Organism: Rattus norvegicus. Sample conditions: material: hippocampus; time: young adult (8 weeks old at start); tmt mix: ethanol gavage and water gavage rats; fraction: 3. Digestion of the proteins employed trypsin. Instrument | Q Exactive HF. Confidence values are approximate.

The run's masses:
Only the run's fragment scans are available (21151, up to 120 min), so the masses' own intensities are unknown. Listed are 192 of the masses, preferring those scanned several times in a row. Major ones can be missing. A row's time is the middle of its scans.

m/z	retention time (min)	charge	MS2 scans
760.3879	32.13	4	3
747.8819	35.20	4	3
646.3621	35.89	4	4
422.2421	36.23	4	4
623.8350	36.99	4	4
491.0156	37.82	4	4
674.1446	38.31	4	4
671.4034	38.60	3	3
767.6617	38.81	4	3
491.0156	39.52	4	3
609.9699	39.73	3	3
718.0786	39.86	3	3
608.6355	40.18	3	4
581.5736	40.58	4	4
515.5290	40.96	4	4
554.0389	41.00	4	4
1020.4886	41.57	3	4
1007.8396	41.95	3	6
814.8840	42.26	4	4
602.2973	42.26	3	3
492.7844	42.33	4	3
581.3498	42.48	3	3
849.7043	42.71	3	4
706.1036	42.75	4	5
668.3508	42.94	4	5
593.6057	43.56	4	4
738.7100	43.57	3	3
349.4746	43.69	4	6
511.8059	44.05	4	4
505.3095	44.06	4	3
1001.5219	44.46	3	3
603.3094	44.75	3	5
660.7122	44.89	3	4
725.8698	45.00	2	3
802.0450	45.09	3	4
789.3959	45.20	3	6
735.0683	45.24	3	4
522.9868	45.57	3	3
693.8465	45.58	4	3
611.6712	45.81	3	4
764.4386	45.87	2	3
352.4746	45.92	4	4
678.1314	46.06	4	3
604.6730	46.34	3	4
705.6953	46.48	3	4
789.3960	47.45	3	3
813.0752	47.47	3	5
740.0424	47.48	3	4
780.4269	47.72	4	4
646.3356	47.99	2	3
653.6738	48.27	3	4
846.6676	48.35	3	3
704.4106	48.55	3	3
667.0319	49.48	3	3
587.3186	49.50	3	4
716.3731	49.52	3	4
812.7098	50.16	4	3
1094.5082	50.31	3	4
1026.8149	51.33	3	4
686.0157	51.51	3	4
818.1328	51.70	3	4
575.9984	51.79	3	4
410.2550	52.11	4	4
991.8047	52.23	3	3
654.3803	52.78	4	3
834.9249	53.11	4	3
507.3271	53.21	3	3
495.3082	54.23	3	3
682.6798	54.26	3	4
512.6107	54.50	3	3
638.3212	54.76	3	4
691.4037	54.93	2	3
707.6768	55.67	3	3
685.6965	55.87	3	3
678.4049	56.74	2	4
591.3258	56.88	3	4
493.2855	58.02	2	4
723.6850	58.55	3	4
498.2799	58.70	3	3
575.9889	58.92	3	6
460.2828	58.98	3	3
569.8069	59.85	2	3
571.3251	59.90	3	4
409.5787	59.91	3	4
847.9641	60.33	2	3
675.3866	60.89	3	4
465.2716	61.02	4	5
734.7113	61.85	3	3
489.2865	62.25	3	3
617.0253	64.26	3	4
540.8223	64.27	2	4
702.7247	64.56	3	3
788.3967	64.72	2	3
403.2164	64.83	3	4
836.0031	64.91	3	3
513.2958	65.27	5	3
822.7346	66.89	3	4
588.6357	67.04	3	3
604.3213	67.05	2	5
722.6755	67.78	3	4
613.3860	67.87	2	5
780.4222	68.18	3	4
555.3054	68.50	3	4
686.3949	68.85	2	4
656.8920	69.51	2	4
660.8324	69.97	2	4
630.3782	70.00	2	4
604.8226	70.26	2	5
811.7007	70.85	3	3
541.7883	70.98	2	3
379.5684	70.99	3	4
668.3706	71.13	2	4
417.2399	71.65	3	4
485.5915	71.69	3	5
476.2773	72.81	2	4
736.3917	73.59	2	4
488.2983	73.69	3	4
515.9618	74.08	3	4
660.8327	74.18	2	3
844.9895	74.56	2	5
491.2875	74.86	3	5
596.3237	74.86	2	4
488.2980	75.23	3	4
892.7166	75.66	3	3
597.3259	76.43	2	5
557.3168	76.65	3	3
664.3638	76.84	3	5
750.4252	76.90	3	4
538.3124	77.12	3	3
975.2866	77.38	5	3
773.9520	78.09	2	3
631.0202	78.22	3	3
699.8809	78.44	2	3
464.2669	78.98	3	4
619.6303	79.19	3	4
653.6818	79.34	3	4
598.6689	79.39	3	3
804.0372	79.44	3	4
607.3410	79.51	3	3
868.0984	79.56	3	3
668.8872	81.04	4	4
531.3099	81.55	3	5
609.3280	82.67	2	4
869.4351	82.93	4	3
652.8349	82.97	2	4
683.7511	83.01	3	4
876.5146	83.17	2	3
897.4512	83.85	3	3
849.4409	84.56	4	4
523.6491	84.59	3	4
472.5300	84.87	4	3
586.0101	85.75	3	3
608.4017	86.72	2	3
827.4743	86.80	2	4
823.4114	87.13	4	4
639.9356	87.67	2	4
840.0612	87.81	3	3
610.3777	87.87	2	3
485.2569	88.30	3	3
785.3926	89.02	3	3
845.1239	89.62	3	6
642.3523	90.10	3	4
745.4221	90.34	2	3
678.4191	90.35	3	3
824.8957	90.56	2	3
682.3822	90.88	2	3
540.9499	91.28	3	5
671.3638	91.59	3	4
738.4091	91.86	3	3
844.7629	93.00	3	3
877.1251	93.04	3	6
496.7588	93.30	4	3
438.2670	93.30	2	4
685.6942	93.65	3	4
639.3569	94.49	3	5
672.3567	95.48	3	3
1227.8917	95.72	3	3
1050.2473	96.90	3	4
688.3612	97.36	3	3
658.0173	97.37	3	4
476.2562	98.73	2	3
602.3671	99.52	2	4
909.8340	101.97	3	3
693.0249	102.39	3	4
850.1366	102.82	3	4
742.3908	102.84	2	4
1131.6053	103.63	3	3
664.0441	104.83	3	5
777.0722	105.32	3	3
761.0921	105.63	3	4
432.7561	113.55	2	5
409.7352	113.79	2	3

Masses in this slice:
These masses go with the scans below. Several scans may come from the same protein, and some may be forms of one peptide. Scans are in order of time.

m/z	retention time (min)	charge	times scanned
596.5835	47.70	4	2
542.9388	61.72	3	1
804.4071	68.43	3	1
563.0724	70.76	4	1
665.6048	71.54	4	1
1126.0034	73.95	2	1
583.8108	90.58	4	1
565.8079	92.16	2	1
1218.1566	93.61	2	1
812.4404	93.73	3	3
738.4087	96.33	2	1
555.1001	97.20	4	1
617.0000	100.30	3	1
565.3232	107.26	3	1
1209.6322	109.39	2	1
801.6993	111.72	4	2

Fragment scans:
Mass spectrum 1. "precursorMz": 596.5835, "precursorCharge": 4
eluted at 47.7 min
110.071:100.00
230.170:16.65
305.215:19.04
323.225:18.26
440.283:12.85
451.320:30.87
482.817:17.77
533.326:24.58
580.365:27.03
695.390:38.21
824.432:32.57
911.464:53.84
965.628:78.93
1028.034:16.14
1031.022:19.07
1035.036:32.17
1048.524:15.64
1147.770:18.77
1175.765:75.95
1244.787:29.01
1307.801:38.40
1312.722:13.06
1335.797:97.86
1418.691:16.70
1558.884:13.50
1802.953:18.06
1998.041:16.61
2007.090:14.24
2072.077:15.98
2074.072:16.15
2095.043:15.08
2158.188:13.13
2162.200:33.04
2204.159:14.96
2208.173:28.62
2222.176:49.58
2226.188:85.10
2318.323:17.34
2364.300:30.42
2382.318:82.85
Explained peaks: y1 = 451.32, y2 = 580.37, y3 = 695.39, y4 = 824.43, y5 = 911.46, y6 = 1048.52, y9 = 1418.69, b2 = 533.33, b3 = 965.63, b5 = 1175.77, b6 = 1335.80, a5 = 1147.77, a6 = 1307.80, imm(H) = 110.07, intact tag = 305.22
Rank 1: (tmtpro)-IDK(tmtpro)PLC(cam)HSEDEK(tmtpro)
Posterior probability: 0.99

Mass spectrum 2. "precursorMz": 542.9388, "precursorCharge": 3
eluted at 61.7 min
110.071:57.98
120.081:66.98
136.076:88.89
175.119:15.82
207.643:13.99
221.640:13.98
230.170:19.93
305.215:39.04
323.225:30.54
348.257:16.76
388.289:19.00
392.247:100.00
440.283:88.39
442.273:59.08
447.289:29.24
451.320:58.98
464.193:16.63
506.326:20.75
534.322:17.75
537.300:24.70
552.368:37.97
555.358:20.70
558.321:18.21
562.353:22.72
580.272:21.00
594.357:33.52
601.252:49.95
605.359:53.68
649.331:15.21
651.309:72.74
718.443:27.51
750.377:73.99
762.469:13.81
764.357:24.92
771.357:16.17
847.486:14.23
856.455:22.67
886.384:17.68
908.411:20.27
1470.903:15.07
Explained peaks: y1 = 175.12, y3 = 464.19, y4 = 601.25, y6 = 771.36, y7 = 886.38, b2 = 447.29, b3 = 594.36, b5 = 856.46, a1 = 348.26, imm(H) = 110.07, imm(F) = 120.08, intact tag = 305.22
Rank 1: (tmtpro)-AAFFDAVHC(cam)ER
Posterior probability: 0.99

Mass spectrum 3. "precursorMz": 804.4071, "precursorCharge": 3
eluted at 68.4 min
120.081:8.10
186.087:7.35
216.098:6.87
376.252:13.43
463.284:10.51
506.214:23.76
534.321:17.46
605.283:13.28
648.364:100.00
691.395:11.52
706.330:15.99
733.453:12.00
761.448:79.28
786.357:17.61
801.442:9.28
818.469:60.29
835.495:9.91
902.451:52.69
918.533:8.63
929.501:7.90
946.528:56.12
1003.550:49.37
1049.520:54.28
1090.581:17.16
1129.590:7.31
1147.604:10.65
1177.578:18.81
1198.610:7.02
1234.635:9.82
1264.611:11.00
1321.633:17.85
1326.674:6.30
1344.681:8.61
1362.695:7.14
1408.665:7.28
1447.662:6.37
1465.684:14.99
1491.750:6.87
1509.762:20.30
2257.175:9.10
Explained peaks: y4 = 506.21, y5 = 605.28, y6 = 706.33, y8 = 902.45, y9 = 1049.52, y10 = 1177.58, y11 = 1264.61, y12 = 1321.63, y13 = 1408.67, y14 = 1465.68, b1 = 376.25, b2 = 463.28, b3 = 534.32, b4 = 648.36, b5 = 761.45, b6 = 818.47, b7 = 946.53, b8 = 1003.55, b9 = 1090.58, b10 = 1147.60, b11 = 1234.64, b12 = 1362.70, b13 = 1509.76, y7-NH3 = 786.36, b6-NH3 = 801.44, b7-NH3 = 929.50, b10-H2O = 1129.59, b12-H2O = 1344.68, b13-H2O = 1491.75, a5 = 733.45, a7 = 918.53, int(AN) = 186.09, int(SQ) = 216.10, imm(F) = 120.08
Rank 1: (tmtpro)-ASANLGQGSGSQFVPTVC(cam)NGR
Posterior probability: 0.99

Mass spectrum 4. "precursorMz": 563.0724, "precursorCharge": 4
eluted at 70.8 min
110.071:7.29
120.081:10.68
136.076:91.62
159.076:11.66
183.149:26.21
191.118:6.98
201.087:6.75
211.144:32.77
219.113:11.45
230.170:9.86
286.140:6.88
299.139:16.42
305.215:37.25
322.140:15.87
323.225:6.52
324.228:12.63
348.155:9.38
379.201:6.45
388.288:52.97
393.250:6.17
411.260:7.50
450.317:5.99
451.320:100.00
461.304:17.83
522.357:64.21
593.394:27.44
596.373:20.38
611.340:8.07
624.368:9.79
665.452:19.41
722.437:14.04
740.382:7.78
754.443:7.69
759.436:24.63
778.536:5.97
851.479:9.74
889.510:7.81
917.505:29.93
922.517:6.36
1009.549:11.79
Explained peaks: y1 = 451.32, y2 = 522.36, y3 = 593.39, y4 = 722.44, y5 = 851.48, y6 = 922.52, y7 = 1009.55, b2 = 159.08, b3 = 322.14, b5 = 917.51, a5 = 889.51, int(PL-CO) = 183.15, int(AE) = 201.09, int(PL) = 211.14, int(PLL) = 324.23, int(PLLS) = 411.26, int(YK(tmtpro)) = 596.37, int(PLLSAE) = 611.34, int(YYK(tmtpro)) = 759.44, imm(Y) = 136.08, intact tag = 305.22
Rank 1: SAYYK(tmtpro)PLLSAEEAAK(tmtpro)
Posterior probability: 0.99

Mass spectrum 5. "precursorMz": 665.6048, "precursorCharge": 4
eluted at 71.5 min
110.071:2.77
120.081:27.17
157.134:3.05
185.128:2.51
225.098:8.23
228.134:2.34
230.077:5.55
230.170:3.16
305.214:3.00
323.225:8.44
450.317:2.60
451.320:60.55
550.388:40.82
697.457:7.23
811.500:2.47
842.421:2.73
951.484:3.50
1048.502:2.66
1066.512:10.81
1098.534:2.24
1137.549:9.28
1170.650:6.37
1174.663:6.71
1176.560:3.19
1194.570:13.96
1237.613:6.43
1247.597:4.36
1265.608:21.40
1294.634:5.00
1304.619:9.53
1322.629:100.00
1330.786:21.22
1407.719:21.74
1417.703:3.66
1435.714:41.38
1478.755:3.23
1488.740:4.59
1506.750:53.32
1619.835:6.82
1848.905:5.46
Explained peaks: y1 = 451.32, y2 = 550.39, y3 = 697.46, y4 = 811.50, b6 = 951.48, b7 = 1066.51, b8 = 1137.55, b9 = 1194.57, b10 = 1265.61, b11 = 1322.63, b12 = 1435.71, b13 = 1506.75, b14 = 1619.84, b16 = 1848.91, b7-H2O = 1048.50, b9-H2O = 1176.56, b10-H2O = 1247.60, b11-H2O = 1304.62, b12-H2O = 1417.70, b13-H2O = 1488.74, a10 = 1237.61, a11 = 1294.63, a12 = 1407.72, a13 = 1478.76, int(IA-CO) = 157.13, int(IA) = 185.13, int(HS) = 225.10, int(LN) = 228.13, int(ND) = 230.08, imm(H) = 110.07, imm(F) = 120.08, intact tag = 305.21
Rank 1: (tmtpro)-SHSSTFDAGAGIALNDNFVK(tmtpro)
Posterior probability: 0.99

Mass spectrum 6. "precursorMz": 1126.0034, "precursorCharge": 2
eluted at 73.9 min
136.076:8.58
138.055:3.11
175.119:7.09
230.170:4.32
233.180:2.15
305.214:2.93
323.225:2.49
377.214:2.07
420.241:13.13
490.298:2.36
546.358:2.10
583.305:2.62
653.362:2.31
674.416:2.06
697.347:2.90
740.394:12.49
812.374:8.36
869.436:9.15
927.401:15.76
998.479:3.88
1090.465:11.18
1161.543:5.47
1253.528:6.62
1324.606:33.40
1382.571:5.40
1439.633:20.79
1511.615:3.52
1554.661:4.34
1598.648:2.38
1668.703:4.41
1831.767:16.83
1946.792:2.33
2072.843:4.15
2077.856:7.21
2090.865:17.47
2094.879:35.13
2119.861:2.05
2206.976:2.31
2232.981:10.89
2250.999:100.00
Explained peaks: y1 = 175.12, y3 = 377.21, y4 = 490.30, y5 = 653.36, y6 = 740.39, y7 = 869.44, y8 = 998.48, y9 = 1161.54, y10 = 1324.61, y11 = 1439.63, y12 = 1554.66, y13 = 1668.70, y14 = 1831.77, b1 = 420.24, b2 = 583.31, b3 = 697.35, b4 = 812.37, b5 = 927.40, b6 = 1090.47, b7 = 1253.53, b8 = 1382.57, b9 = 1511.62, b10 = 1598.65, prec = 2251.00, imm(Y) = 136.08, intact tag = 305.21
Rank 1: (tmtpro)-DYNDDYYEESYLTTR
Posterior probability: 0.99

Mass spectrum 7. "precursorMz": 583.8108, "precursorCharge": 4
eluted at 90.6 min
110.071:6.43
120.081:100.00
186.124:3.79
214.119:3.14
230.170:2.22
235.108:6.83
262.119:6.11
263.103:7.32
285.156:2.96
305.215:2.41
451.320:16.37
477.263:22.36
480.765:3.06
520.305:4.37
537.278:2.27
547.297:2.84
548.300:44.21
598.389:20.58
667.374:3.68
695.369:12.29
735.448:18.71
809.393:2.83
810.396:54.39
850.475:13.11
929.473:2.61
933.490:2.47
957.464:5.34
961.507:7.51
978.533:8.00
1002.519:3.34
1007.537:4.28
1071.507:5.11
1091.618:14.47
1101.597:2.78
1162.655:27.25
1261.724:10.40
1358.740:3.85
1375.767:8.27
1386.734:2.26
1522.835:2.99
Explained peaks: y1 = 451.32, y2 = 598.39, y3 = 735.45, y4 = 850.48, y5 = 978.53, y6 = 1091.62, y7 = 1162.66, y8 = 1261.72, y9 = 1375.77, y10 = 1522.84, b2 = 477.26, b3 = 548.30, b4 = 695.37, b5 = 810.40, b6 = 957.46, b7 = 1071.51, y5-NH3 = 961.51, y5-H2O++ = 480.77, y9-NH3 = 1358.74, a3 = 520.31, a4 = 667.37, a6 = 929.47, int(NV-CO) = 186.12, int(NV) = 214.12, int(FD-CO) = 235.11, int(FN) = 262.12, int(FD) = 263.10, int(NVA) = 285.16, imm(H) = 110.07, imm(F) = 120.08, intact tag = 305.22
Rank 1: (tmtpro)-GDAFDFNVALQDHFK(tmtpro)
Posterior probability: 0.99

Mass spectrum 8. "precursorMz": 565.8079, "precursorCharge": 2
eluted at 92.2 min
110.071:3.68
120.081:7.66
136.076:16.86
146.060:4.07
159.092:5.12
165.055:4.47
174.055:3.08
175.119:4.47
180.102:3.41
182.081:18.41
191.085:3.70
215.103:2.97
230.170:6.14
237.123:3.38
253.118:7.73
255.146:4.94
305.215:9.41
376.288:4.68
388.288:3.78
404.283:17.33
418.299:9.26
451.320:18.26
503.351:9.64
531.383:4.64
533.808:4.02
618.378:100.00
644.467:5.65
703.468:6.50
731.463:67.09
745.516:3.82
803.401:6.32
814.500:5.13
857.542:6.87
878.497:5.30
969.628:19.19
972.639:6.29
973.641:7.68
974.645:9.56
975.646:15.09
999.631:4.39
Explained peaks: y1 = 182.08, y2 = 253.12, b1 = 404.28, b2 = 503.35, b3 = 618.38, b4 = 731.46, b5 = 878.50, b5-CH4SO = 814.50, a1 = 376.29, a4 = 703.47, prec-CH4SO++ = 533.81, int(VD) = 215.10, imm(Y) = 136.08, intact tag = 305.22
Rank 1: (tmtpro)-VVDLM(ox)AY
Posterior probability: 0.99

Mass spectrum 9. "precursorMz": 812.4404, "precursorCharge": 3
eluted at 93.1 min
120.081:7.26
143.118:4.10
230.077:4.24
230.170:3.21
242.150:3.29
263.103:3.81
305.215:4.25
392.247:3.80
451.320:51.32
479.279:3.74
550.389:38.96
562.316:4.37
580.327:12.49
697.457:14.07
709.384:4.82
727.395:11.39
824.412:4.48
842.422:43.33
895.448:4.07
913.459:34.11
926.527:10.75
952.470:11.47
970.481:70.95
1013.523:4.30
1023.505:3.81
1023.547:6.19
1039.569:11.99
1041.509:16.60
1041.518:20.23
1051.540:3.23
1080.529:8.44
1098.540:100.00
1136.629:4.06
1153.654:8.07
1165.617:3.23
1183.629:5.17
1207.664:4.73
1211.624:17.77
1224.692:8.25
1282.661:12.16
Against scan 5, this peptide measures about 224.09 Da lighter. The peaks in common include scan 5's y1, y2 and y3. Shifted by that mass: that scan's b6 to 727.40 (b4 here), b7 to 842.42 (b5 here), b8 to 913.46 (b6 here), b9 to 970.48 (b7 here), b10 to 1041.52 (b8 here).
Explained peaks: y1 = 451.32, y2 = 550.39, y3 = 697.46, y5 = 926.53, y7 = 1153.65, y8 = 1224.69, b1 = 392.25, b2 = 479.28, b3 = 580.33, b4 = 727.40, b5 = 842.42, b6 = 913.46, b7 = 970.48, b8 = 1041.52, b9 = 1098.54, b10 = 1211.62, b11 = 1282.66, y6-NH3 = 1023.55, y7-NH3 = 1136.63, y8-NH3 = 1207.66, b3-H2O = 562.32, b4-H2O = 709.38, b5-H2O = 824.41, b6-H2O = 895.45, b7-H2O = 952.47, b8-H2O = 1023.51, b9-H2O = 1080.53, a8 = 1013.52, a10 = 1183.63, int(ND) = 230.08, int(AGI) = 242.15, int(FD) = 263.10, imm(F) = 120.08, intact tag = 305.22
Rank 1: (tmtpro)-SSTFDAGAGIALNDNFVK(tmtpro)
Posterior probability: 0.99

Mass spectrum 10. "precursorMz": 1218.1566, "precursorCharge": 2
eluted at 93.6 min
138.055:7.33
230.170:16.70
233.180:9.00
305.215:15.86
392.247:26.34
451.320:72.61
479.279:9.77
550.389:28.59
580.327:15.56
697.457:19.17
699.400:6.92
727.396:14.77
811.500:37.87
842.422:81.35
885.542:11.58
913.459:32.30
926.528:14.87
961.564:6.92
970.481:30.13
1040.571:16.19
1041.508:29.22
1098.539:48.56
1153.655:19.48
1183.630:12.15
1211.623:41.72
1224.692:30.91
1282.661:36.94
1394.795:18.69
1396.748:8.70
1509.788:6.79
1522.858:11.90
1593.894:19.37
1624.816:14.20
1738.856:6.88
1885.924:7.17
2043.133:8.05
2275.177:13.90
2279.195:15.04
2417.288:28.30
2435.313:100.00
The same neutral mass as scan 9, at another charge. Recurring here: that scan's b10, b11, y1, y2, y3, y5, y7 and y8.
Explained peaks: y1 = 451.32, y2 = 550.39, y3 = 697.46, y4 = 811.50, y5 = 926.53, y6 = 1040.57, y7 = 1153.66, y8 = 1224.69, y10 = 1394.80, y12 = 1522.86, y13 = 1593.89, b1 = 392.25, b2 = 479.28, b3 = 580.33, b4 = 727.40, b5 = 842.42, b6 = 913.46, b7 = 970.48, b8 = 1041.51, b9 = 1098.54, b10 = 1211.62, b11 = 1282.66, b13 = 1509.79, b14 = 1624.82, b15 = 1738.86, b16 = 1885.92, a4 = 699.40, a10 = 1183.63, prec = 2435.31, intact tag = 305.22
Rank 1: (tmtpro)-SSTFDAGAGIALNDNFVK(tmtpro)
Posterior probability: 0.99

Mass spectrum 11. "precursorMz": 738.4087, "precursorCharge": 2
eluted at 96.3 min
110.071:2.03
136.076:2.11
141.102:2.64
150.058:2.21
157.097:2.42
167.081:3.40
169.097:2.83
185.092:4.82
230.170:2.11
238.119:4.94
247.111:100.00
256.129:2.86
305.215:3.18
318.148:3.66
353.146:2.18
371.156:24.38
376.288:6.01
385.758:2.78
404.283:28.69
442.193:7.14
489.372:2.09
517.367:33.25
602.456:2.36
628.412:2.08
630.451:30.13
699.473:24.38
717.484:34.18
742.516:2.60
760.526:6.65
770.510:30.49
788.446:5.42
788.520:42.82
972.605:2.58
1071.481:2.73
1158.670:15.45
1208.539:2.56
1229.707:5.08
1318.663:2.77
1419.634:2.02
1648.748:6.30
Explained peaks: y1 = 150.06, y2 = 247.11, y3 = 318.15, b1 = 404.28, b2 = 517.37, b3 = 630.45, b4 = 717.48, b5 = 788.52, b7 = 972.61, b9 = 1158.67, b10 = 1229.71, b4-H2O = 699.47, b5-H2O = 770.51, a1 = 376.29, a2 = 489.37, a3 = 602.46, a5 = 760.53, int(AP-CO) = 141.10, int(PS-CO) = 157.10, int(PS-H2O) = 167.08, int(AP) = 169.10, int(PS) = 185.09, int(SAP-H2O) = 238.12, int(SAP) = 256.13, int(PSAD) = 371.16, int(PSADA) = 442.19, intact tag = 305.22
Rank 1: (tmtpro)-VIISAPSADAPM
Posterior probability: 0.99

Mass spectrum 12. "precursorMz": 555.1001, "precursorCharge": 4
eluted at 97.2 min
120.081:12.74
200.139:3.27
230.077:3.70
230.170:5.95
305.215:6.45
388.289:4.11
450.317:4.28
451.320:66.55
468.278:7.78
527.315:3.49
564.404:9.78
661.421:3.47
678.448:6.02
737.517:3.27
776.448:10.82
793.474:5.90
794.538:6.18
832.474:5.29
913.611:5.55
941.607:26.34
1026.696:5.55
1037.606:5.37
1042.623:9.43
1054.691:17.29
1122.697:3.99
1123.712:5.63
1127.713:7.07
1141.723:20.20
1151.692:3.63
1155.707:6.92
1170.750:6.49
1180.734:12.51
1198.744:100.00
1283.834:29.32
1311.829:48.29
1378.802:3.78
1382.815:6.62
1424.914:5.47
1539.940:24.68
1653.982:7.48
Explained peaks: y1 = 451.32, y2 = 564.40, y3 = 678.45, y4 = 793.47, b1 = 737.52, b2 = 794.54, b3 = 941.61, b4 = 1054.69, b5 = 1141.72, b6 = 1198.74, b7 = 1311.83, b8 = 1424.91, b9 = 1539.94, b10 = 1653.98, y3-NH3 = 661.42, y4-NH3 = 776.45, b5-H2O = 1123.71, b6-H2O = 1180.73, a3 = 913.61, a4 = 1026.70, a6 = 1170.75, a7 = 1283.83, int(DN) = 230.08, imm(F) = 120.08, intact tag = 305.22
Rank 1: (tmtpro)-K(tmtpro)GFLSGLLDNIK(tmtpro)
Posterior probability: 0.99

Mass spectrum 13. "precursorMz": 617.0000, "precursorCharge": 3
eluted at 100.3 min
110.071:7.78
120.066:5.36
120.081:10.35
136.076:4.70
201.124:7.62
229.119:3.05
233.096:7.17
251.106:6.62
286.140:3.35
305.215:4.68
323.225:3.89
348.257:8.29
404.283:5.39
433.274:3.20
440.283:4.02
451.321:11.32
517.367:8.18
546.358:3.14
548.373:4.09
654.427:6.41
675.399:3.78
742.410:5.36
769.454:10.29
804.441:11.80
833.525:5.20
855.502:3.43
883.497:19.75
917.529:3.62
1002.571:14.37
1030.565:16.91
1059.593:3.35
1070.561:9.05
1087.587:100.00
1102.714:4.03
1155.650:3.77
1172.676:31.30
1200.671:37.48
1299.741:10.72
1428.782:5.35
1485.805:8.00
Explained peaks: y1 = 120.07, y2 = 251.11, b1 = 404.28, b2 = 517.37, b3 = 654.43, b4 = 769.45, b5 = 883.50, b6 = 1030.57, b7 = 1087.59, b8 = 1200.67, b9 = 1299.74, b10 = 1428.78, b11 = 1485.81, y2-H2O = 233.10, b7-NH3 = 1070.56, a5 = 855.50, a6 = 1002.57, a7 = 1059.59, a8 = 1172.68, int(VE-CO) = 201.12, int(VE) = 229.12, int(VEG) = 286.14, imm(H) = 110.07, imm(F) = 120.08, intact tag = 305.22
Rank 1: (tmtpro)-VIHDNFGIVEGLMT
Posterior probability: 0.99

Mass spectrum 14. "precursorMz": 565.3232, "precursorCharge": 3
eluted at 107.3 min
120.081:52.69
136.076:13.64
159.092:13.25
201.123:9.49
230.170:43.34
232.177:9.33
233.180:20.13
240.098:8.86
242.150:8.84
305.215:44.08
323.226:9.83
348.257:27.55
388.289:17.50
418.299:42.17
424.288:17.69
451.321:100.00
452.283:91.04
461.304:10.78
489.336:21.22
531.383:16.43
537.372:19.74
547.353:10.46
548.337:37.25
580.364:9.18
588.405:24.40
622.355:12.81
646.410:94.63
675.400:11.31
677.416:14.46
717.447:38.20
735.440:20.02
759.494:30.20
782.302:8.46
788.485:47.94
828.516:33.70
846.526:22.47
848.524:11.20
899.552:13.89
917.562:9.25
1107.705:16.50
Explained peaks: b1 = 418.30, b2 = 531.38, b3 = 646.41, b4 = 759.49, b5 = 846.53, b6 = 917.56, b5-H2O = 828.52, b6-H2O = 899.55, intact tag = 305.22
Rank 1: (tmtpro)-LLDISASSTEQIL
Posterior probability: 0.99

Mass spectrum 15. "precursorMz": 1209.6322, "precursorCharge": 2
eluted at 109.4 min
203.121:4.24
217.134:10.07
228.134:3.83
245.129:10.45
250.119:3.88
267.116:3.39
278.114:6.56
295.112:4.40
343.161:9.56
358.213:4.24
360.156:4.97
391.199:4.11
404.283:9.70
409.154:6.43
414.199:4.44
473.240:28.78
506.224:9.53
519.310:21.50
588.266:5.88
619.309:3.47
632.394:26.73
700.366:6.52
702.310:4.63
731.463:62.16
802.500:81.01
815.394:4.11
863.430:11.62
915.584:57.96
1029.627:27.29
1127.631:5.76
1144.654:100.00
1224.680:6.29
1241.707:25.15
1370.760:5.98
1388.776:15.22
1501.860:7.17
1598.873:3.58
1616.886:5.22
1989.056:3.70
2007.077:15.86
Explained peaks: b1 = 404.28, b2 = 519.31, b3 = 632.39, b4 = 731.46, b5 = 802.50, b6 = 915.58, b7 = 1029.63, b8 = 1144.65, b9 = 1241.71, b10 = 1388.78, b11 = 1501.86, b12 = 1616.89, b15 = 2007.08, b8-NH3 = 1127.63, b9-NH3 = 1224.68, b10-H2O = 1370.76, b12-H2O = 1598.87, b15-H2O = 1989.06, int(PF-CO) = 217.13, int(IN) = 228.13, int(PF) = 245.13, int(NY-CO) = 250.12, int(YM-CO) = 267.12, int(NY) = 278.11, int(YM) = 295.11, int(IND) = 343.16, int(PFI) = 358.21, int(DPF) = 360.16, int(LNY) = 391.20, int(NYM) = 409.15, int(AIND) = 414.20, int(DPFI) = 473.24, int(DLNY) = 506.22, int(PFIDLN) = 700.37
Rank 1: (tmtpro)-VDIVAINDPFIDLNYMVY
Posterior probability: 0.99

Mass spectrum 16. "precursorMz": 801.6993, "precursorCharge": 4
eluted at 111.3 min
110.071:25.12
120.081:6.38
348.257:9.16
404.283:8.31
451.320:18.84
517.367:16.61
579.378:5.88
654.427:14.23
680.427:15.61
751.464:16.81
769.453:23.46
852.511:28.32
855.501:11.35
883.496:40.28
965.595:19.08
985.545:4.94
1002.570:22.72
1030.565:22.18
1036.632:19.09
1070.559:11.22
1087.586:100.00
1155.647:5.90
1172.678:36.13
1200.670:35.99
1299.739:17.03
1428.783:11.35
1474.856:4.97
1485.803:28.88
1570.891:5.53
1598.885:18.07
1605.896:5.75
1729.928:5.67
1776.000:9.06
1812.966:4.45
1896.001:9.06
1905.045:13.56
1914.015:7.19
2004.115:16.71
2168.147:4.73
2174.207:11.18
Compared with scan 13, the neutral mass is about 1354.79 Da heavier. The peaks in common include that scan's b4, b5, b6, b7, b8, b9, b10 and b11. Moved by the same mass: scan 13's y1 to 1474.86 (y11 here), y2 to 1605.90 (y12 here).
Explained peaks: y1 = 451.32, y2 = 579.38, y3 = 680.43, y4 = 751.46, y5 = 852.51, y6 = 965.60, y7 = 1036.63, y11 = 1474.86, y12 = 1605.90, y14 = 1776.00, y15 = 1905.05, y16 = 2004.12, y18 = 2174.21, b1 = 404.28, b2 = 517.37, b3 = 654.43, b4 = 769.45, b5 = 883.50, b6 = 1030.57, b7 = 1087.59, b8 = 1200.67, b9 = 1299.74, b10 = 1428.78, b11 = 1485.80, b12 = 1598.89, b13 = 1729.93, b17 = 2168.15, b7-NH3 = 1070.56, b14-H2O = 1812.97, b15-H2O = 1914.02, a5 = 855.50, a6 = 1002.57, a8 = 1172.68, a12 = 1570.89, imm(H) = 110.07, imm(F) = 120.08
Rank 1: (tmtpro)-VIHDNFGIVEGLMTTVHAITATQK(tmtpro)
Posterior probability: 0.99

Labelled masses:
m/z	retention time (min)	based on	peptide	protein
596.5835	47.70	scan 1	(tmtpro)-IDK(tmtpro)PLC(cam)HSEDEK(tmtpro)	Stim1
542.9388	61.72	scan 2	(tmtpro)-AAFFDAVHC(cam)ER	SBF1/SBF2 domain-containing protein (A6IZL7)
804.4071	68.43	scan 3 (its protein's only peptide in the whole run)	(tmtpro)-ASANLGQGSGSQFVPTVC(cam)NGR	Grm2 (rests on one peptide)
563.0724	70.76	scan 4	SAYYK(tmtpro)PLLSAEEAAK(tmtpro)	Snd1
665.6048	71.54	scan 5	(tmtpro)-SHSSTFDAGAGIALNDNFVK(tmtpro)	Gapdh
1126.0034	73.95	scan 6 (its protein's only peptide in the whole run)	(tmtpro)-DYNDDYYEESYLTTR	Emd (rests on one peptide)
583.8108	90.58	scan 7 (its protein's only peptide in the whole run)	(tmtpro)-GDAFDFNVALQDHFK(tmtpro)	Necap2 (rests on one peptide)
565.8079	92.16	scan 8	(tmtpro)-VVDLM(ox)AY	Gapdh
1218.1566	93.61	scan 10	(tmtpro)-SSTFDAGAGIALNDNFVK(tmtpro)	Gapdh
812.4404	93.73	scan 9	(tmtpro)-SSTFDAGAGIALNDNFVK(tmtpro)	Gapdh
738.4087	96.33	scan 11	(tmtpro)-VIISAPSADAPM	Gapdh
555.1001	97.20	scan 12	(tmtpro)-K(tmtpro)GFLSGLLDNIK(tmtpro)	Timm44
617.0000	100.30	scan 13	(tmtpro)-VIHDNFGIVEGLMT	Gapdh
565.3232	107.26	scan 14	(tmtpro)-LLDISASSTEQIL	Timm44
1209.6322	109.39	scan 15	(tmtpro)-VDIVAINDPFIDLNYMVY	Gapdh
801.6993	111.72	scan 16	(tmtpro)-VIHDNFGIVEGLMTTVHAITATQK(tmtpro)	Gapdh

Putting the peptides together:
- Scans 5, 8, 9, 10, 11, 13, 15 and 16: 7 peptides of Glyceraldehyde-3-phosphate dehydrogenase (Gapdh, P04797). These scans cover residues 26-43, 117-128, 161-184, 288-307 and 322-328 of its 333 residues.
- Scans 12 and 14: 2 peptides of Mitochondrial import inner membrane translocase subunit TIM44 (Timm44, O35094). These scans cover residues 58-69 and 441-453 of its 453 residues.